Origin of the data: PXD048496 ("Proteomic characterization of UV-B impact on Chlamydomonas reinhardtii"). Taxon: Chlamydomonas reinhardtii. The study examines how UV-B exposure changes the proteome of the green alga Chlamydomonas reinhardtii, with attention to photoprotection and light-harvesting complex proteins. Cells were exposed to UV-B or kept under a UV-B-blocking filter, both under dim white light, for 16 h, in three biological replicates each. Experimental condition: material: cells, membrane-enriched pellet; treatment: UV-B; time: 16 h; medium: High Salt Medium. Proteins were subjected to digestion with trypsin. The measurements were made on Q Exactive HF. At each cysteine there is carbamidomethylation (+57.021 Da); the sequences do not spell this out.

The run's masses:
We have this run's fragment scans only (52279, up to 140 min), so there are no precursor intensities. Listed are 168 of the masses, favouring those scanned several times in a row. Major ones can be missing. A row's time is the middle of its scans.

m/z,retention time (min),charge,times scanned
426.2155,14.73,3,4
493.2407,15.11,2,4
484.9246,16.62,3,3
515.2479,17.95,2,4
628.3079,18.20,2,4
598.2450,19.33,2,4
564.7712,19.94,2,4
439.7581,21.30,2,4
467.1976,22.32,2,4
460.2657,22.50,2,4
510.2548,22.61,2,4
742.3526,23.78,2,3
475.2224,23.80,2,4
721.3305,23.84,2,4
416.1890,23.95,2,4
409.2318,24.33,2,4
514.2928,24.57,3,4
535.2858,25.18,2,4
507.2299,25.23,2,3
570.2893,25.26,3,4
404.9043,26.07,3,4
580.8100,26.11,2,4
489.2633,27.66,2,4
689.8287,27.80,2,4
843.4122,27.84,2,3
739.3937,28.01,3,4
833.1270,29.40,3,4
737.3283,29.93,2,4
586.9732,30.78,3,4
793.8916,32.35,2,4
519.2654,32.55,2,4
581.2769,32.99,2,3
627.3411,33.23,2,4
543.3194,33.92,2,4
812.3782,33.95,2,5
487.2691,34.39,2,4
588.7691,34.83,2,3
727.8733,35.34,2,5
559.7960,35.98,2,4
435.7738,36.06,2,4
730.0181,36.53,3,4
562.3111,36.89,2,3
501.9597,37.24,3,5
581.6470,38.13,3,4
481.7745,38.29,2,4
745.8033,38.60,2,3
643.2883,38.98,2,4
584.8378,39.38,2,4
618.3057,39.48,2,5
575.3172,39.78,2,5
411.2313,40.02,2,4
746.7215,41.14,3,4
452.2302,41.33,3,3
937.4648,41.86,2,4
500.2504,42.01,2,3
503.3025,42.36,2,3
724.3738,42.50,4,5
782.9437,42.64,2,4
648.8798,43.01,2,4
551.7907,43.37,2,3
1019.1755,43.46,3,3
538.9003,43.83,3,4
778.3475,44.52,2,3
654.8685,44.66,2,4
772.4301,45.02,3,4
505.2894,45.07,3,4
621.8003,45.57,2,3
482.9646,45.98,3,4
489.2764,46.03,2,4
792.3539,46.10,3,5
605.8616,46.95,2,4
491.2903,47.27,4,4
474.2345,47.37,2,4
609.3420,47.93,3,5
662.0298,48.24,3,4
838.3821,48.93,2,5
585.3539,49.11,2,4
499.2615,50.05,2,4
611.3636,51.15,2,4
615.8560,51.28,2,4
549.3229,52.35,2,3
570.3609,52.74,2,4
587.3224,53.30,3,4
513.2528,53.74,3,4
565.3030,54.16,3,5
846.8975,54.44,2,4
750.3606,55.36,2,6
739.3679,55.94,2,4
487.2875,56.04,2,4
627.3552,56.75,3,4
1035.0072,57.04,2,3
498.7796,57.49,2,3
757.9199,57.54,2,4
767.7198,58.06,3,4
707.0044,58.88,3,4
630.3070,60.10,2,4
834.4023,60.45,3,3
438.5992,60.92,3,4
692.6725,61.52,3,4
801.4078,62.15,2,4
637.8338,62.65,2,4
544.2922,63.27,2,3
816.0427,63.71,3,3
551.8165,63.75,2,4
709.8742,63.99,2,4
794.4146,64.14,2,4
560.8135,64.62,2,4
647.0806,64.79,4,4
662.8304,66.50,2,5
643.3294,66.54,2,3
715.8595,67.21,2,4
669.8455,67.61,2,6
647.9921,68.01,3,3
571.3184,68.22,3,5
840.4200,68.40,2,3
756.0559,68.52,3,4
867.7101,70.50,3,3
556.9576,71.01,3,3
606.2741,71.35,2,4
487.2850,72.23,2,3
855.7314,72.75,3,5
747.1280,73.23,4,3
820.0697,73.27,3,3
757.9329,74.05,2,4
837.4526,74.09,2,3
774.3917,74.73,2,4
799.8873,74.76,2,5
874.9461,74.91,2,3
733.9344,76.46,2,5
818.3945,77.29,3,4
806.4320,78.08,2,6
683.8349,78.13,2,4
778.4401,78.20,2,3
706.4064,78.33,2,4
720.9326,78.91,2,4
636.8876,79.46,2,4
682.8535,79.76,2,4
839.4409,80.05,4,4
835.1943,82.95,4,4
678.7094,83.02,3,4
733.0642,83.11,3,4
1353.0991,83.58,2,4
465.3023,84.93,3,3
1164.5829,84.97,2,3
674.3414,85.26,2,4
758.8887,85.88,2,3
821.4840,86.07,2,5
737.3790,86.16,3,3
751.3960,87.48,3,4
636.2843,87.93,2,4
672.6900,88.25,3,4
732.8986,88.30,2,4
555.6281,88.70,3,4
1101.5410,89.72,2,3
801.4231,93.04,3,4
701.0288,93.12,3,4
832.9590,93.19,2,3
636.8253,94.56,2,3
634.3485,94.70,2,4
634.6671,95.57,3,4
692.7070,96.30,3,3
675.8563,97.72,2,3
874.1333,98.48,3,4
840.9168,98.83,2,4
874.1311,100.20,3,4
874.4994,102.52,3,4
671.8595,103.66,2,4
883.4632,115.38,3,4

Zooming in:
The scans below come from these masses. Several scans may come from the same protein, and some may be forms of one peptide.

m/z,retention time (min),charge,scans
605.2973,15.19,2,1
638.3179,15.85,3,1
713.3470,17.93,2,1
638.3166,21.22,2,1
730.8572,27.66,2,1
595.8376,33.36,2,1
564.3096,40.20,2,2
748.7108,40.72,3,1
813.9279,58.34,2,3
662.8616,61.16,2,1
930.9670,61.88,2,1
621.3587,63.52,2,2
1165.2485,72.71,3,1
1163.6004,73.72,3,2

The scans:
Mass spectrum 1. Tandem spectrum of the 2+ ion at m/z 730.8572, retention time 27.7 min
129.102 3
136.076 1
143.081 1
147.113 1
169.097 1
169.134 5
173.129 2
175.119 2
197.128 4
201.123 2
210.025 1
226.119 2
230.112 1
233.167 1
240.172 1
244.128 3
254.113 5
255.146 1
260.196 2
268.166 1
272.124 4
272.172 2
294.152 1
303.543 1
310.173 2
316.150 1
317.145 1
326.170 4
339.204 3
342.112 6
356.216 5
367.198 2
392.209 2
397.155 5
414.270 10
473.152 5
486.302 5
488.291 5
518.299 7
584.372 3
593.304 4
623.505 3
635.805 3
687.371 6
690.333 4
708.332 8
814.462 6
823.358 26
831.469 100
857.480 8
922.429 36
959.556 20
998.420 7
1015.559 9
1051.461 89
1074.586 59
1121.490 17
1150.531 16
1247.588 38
Candidate peptides: {"AAAPVEVDDEAFAR": "confident"}
Source protein: Transcriptional regulatory protein (CHLRE_02g097550v5, A0A2K3E242)
Ions assigned: 143.08 is b2, 175.12 is y1, 268.17 is APV internal, 326.17 is PVE internal, 339.20 is AAPV internal, 593.30 is y5, 708.33 is y6, 823.36 is y7, 922.43 is y8, 1051.46 is y9, 1150.53 is y10, 1247.59 is y11

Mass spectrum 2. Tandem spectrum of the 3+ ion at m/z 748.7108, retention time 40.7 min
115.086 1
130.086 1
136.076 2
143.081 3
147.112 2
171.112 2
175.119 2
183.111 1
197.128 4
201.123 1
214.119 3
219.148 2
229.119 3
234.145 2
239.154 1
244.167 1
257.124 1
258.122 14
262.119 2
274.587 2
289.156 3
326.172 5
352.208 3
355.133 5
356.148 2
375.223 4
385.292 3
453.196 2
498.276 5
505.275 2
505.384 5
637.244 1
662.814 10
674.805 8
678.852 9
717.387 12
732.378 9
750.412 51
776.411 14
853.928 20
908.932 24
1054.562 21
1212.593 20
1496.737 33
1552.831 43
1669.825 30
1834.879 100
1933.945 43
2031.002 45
Compared with scan 1, the neutral mass is about 783.41 Da heavier. The peaks in common include that scan's b2. Moved by the same mass: scan 1's y9 to 1834.88 (y16 here), y10 to 1933.95 (y17 here), y11 to 2031.00 (y18 here).
Candidate peptides: {"AAAPVEVDDEAFARNEALVEK": "fairly confident"}
Source protein: Transcriptional regulatory protein (CHLRE_02g097550v5, A0A2K3E242)
Ions assigned: 115.09 is a2, 130.09 is y1-17, 143.08 is b2, 147.11 is y1, 214.12 is b3, 326.17 is PVE internal, 375.22 is y3, 908.93 is y16-18^2+, 1834.88 is y16, 1933.95 is y17, 2031.00 is y18

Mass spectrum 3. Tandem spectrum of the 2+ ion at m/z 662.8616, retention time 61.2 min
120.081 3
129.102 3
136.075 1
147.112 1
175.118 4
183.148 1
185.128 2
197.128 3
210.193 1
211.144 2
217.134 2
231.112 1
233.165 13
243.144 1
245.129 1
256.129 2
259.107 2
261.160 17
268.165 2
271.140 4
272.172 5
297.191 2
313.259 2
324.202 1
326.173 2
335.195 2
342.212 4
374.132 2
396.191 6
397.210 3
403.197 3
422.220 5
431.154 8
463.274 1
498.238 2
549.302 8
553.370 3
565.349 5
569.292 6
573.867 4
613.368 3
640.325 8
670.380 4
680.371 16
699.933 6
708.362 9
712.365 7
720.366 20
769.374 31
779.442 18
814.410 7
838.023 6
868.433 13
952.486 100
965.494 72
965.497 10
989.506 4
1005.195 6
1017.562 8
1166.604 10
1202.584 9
Candidate peptides: {"LFVPVEAFSSTK": "confident"}
Source protein: Transcriptional regulatory protein (CHLRE_02g097550v5, A0A2K3E242)
Ions assigned: 120.08 is imm. F, 129.10 is y1-18, 147.11 is y1, 233.17 is a2, 261.16 is b2, 326.17 is PVE internal, 335.20 is y3, 342.21 is b3-18, 397.21 is PVEA internal, 422.22 is y4, 569.29 is y5, 640.33 is y6, 769.37 is y7, 868.43 is y8, 965.49 is y9

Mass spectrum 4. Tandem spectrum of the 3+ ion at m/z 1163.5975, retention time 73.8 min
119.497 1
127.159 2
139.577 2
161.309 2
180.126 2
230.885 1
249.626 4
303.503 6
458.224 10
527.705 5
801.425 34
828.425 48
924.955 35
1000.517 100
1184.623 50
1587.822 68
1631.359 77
Candidate peptides: {"RPAVLADGTYATQSAVAEVSSASALAATGAGSGPNLR with an M+1 precursor": "tentative"}
Source protein: Coatomer subunit beta (CHLRE_04g217921v5, A0A2K3DTG4), if the peptide is right
Ions assigned: 801.43 is b16^2+, 828.43 is y9, 1000.52 is y11, 1184.62 is y13, 1587.82 is y18

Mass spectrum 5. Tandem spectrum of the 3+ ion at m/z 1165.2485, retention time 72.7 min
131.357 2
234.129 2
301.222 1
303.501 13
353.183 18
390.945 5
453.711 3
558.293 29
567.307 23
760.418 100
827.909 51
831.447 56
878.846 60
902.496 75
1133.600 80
Candidate peptides: {"EALGPVPFLAEPTEDEAAAPAAGSSAAAAAPTATVGSK": "tentative"}
Source protein: Coatomer subunit beta (CHLRE_04g217921v5, A0A2K3DTG4), if the peptide is right
Ions assigned: 353.18 is b4-18, 558.29 is PFLAE internal, 567.31 is b6, 760.42 is y8, 831.45 is y9, 902.50 is y10

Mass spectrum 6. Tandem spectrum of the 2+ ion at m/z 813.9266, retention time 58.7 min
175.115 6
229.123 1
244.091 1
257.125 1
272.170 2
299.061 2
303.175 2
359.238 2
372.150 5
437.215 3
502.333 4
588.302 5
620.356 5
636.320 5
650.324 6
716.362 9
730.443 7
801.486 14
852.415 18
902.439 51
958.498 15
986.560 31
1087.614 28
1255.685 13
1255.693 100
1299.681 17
Candidate peptides: {"AGGADPATNAALDTLLR": "fairly confident"}
Source protein: Transcriptional regulatory protein (CHLRE_02g097550v5, A0A2K3E242)
Ions assigned: 244.09 is GAD internal, 257.13 is b4, 372.15 is b5, 502.33 is y4, 730.44 is y6, 801.49 is y7, 986.56 is y9, 1087.61 is y10, 1255.69 is y12

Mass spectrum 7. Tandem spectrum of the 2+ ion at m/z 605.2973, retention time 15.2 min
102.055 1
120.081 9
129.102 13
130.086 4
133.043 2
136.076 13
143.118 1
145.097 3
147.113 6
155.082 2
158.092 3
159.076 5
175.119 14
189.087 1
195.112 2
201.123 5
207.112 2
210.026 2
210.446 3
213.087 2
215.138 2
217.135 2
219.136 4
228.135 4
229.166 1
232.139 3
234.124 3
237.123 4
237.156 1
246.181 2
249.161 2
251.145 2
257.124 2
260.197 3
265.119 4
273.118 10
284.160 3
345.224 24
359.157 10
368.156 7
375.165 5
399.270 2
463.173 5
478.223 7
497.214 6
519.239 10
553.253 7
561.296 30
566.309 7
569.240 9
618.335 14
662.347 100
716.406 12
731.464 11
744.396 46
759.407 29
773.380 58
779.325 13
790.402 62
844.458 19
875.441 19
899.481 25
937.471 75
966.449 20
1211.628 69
Candidate peptides: {"TGNFQTTDLGR": "confident"}
Source protein: Uncharacterized protein (CHLRE_17g744147v5, A0A2K3CS00)
Ions assigned: 120.08 is imm. F, 158.09 is y1-17, 159.08 is b2, 175.12 is y1, 232.14 is y2, 273.12 is b3, 345.22 is y3, 561.30 is y5, 662.35 is y6, 773.38 is y7-17, 790.40 is y7, 937.47 is y8

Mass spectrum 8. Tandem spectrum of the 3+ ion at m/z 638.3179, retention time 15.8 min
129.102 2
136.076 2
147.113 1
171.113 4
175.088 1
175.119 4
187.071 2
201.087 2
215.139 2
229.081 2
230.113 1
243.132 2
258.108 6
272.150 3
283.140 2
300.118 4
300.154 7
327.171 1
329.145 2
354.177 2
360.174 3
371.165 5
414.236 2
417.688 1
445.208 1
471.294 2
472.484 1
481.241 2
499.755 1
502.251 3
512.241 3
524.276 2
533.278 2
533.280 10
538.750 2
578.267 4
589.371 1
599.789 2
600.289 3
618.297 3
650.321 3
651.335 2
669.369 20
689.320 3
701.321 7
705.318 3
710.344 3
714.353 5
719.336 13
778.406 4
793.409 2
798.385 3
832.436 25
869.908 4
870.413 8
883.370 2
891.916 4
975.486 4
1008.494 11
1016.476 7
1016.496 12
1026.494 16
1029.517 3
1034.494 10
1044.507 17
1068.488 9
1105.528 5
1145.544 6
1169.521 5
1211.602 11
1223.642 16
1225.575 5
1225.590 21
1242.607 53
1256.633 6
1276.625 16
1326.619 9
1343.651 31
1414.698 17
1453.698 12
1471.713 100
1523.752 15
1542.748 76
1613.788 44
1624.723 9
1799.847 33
Candidate peptides: {"LGEAAGATPTPLDADSRDR": "confident"}
Source protein: Coatomer subunit beta (CHLRE_04g217921v5, A0A2K3DTG4)
Ions assigned: 171.11 is b2, 175.12 is y1, 187.07 is GE internal, 201.09 is EA internal, 230.11 is GAT internal, 258.11 is GEA internal, 300.15 is b3, 329.15 is GEAA internal, 360.17 is y6^2+, 417.69 is y7^2+, 481.24 is b6-18, 533.28 is y4, 719.34 is y6, 798.39 is y16-18^2+, 869.91 is b18^2+, 891.92 is y18-17^2+, 1026.49 is y9-18, 1044.51 is y9, 1145.54 is y10, 1225.58 is y11-17, 1242.61 is y11, 1326.62 is y12-17, 1343.65 is y12, 1414.70 is y13, 1453.70 is y14-18, 1471.71 is y14, 1542.75 is y15, 1613.79 is y16, 1799.85 is y18

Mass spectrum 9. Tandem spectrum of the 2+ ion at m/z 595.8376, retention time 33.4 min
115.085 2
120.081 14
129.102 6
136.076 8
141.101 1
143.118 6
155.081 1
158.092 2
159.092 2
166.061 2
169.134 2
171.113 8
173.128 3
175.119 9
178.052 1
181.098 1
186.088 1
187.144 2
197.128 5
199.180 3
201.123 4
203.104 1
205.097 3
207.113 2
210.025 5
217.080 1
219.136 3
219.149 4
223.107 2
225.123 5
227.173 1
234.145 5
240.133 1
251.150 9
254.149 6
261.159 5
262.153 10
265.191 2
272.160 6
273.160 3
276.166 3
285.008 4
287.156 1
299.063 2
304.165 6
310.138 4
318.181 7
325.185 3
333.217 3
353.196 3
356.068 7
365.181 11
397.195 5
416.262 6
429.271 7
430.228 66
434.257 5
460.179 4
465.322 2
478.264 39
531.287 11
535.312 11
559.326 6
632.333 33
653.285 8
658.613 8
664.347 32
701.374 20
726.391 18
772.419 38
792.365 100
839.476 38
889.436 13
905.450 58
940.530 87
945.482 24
Candidate peptides: {"LHTIFYQIR": "fairly confident"}
Source protein: Coatomer subunit beta (CHLRE_04g217921v5, A0A2K3DTG4)
Ions assigned: 120.08 is imm. F, 136.08 is imm. Y, 158.09 is y1-17, 175.12 is y1, 251.15 is b2, 416.26 is y3, 726.39 is y5, 839.48 is y6, 940.53 is y7

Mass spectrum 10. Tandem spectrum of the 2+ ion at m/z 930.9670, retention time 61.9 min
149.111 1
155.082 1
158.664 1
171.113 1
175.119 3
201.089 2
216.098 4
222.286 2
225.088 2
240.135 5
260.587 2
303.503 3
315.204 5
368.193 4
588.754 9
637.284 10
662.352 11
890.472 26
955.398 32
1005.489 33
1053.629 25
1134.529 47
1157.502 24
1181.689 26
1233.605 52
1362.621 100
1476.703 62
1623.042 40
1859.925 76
Candidate peptides: {"GLSQLEVEDEVTSDLAR": "confident"}
Source protein: Coatomer subunit beta (CHLRE_04g217921v5, A0A2K3DTG4)
Ions assigned: 171.11 is b2, 175.12 is y1, 216.10 is SQ internal, 240.14 is b3-18, 368.19 is b4-18, 662.35 is y6, 890.47 is y8, 1005.49 is y9, 1134.53 is y10, 1233.61 is y11, 1362.62 is y12

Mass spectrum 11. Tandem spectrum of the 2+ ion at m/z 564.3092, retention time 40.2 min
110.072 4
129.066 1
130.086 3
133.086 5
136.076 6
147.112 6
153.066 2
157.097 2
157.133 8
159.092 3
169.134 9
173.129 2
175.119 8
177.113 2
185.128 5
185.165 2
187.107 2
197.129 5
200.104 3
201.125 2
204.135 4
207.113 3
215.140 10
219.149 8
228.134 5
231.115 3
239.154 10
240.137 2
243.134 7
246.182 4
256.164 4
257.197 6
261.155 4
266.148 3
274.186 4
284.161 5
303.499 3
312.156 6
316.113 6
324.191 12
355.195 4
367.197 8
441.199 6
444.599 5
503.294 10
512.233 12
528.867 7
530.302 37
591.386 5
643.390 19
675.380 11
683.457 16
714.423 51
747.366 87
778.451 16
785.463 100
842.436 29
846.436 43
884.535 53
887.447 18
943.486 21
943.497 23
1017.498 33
Candidate peptides: {"ALPVDEAWVK": "confident"}
Source protein: Phosphoinositide phospholipase C (plc, I6PEB9)
Ions assigned: 130.09 is y1-17, 147.11 is y1, 157.13 is a2, 159.09 is imm. W, 185.13 is b2, 246.18 is y2, 312.16 is PVD internal, 316.11 is DEA internal, 441.20 is PVDE internal, 503.29 is y4, 512.23 is PVDEA internal, 747.37 is y6, 846.44 is y7, 943.49 is y8

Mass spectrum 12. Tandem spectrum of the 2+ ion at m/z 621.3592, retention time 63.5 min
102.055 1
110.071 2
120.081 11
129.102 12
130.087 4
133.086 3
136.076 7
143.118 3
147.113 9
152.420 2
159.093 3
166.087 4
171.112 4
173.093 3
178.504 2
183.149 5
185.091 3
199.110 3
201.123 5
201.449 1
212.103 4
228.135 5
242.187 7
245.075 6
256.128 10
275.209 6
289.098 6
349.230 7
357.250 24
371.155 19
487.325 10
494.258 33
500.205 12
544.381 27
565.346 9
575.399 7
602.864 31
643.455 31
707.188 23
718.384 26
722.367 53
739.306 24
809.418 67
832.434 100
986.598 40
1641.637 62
Candidate peptides: {"(fo)-NIDEVVGVLKK": "fairly confident"}
Source protein: Coatomer subunit beta (CHLRE_04g217921v5, A0A2K3DTG4)
Ions assigned: 102.06 is imm. E, 129.10 is y1-18, 130.09 is y1-17, 147.11 is y1, 228.14 is a2, 256.13 is b2, 275.21 is y2, 371.16 is b3, 500.21 is b4, 544.38 is y5, 643.46 is y6, 986.60 is y9

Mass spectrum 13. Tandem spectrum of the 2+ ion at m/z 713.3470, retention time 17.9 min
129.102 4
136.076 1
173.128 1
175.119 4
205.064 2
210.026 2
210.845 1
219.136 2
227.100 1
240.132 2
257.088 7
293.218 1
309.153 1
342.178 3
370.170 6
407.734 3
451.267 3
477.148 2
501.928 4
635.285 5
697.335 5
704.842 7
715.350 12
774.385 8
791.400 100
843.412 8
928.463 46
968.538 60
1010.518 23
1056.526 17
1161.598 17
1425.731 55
Candidate peptides: {"(fo)-NNLQHPNEYIR": "fairly confident"}
Source protein: Coatomer subunit beta (CHLRE_04g217921v5, A0A2K3DTG4)
Ions assigned: 136.08 is imm. Y, 175.12 is y1, 257.09 is b2, 342.18 is a3, 370.17 is b3, 451.27 is y3, 635.29 is b5, 704.84 is precursor-17^2+, 774.39 is y6-17, 791.40 is y6, 928.46 is y7, 1056.53 is y8

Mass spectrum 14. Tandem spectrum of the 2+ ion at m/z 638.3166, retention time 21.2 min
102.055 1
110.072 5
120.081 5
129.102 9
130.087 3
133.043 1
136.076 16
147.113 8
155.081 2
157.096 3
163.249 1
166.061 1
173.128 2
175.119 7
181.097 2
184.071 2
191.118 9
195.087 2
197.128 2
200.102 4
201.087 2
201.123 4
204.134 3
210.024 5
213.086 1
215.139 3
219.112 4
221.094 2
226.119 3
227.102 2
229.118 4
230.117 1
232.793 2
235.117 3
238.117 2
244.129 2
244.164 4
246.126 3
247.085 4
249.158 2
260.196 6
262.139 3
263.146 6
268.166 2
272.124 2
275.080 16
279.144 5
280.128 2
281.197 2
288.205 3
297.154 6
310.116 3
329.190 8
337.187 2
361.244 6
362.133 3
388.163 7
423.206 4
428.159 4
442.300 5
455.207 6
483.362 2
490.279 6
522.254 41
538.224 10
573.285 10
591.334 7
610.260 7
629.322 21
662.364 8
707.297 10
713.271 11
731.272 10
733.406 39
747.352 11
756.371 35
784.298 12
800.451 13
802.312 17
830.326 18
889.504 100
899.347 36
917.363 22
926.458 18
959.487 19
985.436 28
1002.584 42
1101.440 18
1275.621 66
Candidate peptides: {"HGDIDYESVIK": "confident"}
Source protein: AAA+ ATPase domain-containing protein (CHLRE_17g710150v5, A8IR41)
Ions assigned: 102.06 is imm. E, 110.07 is imm. H, 129.10 is y1-18, 130.09 is y1-17, 136.08 is imm. Y, 147.11 is y1, 195.09 is b2, 260.20 is y2, 310.12 is b3, 538.22 is b5, 830.33 is b7, 899.35 is b8-18, 917.36 is b8, 1275.62 is precursor
Likely also present: NCIGVAATETLK/2 at m/z 638.83, with 275.08 is b2, 361.24 is y3, 388.16 is b3, 591.33 is y5, 733.41 is y7, 1002.58 is y10

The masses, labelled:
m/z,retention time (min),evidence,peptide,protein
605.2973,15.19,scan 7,TGNFQTTDLGR,Uncharacterized protein (A0A2K3CS00)
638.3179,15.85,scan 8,LGEAAGATPTPLDADSRDR,Coatomer subunit beta (A0A2K3DTG4)
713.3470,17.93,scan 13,(fo)-NNLQHPNEYIR,Coatomer subunit beta (A0A2K3DTG4)
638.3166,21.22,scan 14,HGDIDYESVIK,AAA+ ATPase domain-containing protein (A8IR41)
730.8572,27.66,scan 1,AAAPVEVDDEAFAR,Transcriptional regulatory protein (A0A2K3E242)
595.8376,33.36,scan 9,LHTIFYQIR,Coatomer subunit beta (A0A2K3DTG4)
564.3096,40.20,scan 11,ALPVDEAWVK,plc
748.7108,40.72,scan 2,AAAPVEVDDEAFARNEALVEK,Transcriptional regulatory protein (A0A2K3E242)
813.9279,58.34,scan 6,AGGADPATNAALDTLLR,Transcriptional regulatory protein (A0A2K3E242)
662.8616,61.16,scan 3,LFVPVEAFSSTK,Transcriptional regulatory protein (A0A2K3E242)
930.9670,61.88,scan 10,GLSQLEVEDEVTSDLAR,Coatomer subunit beta (A0A2K3DTG4)
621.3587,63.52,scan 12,(fo)-NIDEVVGVLKK,Coatomer subunit beta (A0A2K3DTG4)
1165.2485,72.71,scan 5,EALGPVPFLAEPTEDEAAAPAAGSSAAAAAPTATVGSK (uncertain),"Coatomer subunit beta (A0A2K3DTG4), if the peptide is right"
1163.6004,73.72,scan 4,RPAVLADGTYATQSAVAEVSSASALAATGAGSGPNLR with an M+1 precursor (uncertain),"Coatomer subunit beta (A0A2K3DTG4), if the peptide is right"

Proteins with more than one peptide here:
- Scans 1, 2, 3 and 6: 4 peptides of Transcriptional regulatory protein (CHLRE_02g097550v5, A0A2K3E242). These scans cover residues 85-101, 225-236 and 257-277 of its 296 residues.
- Scans 8, 9, 10, 12 and 13: 5 peptides of Coatomer subunit beta (CHLRE_04g217921v5, A0A2K3DTG4). These scans cover residues 105-115, 350-360, 439-447, 605-623 and 690-706 of its 966 residues. Scans 4 and 5 may belong here too.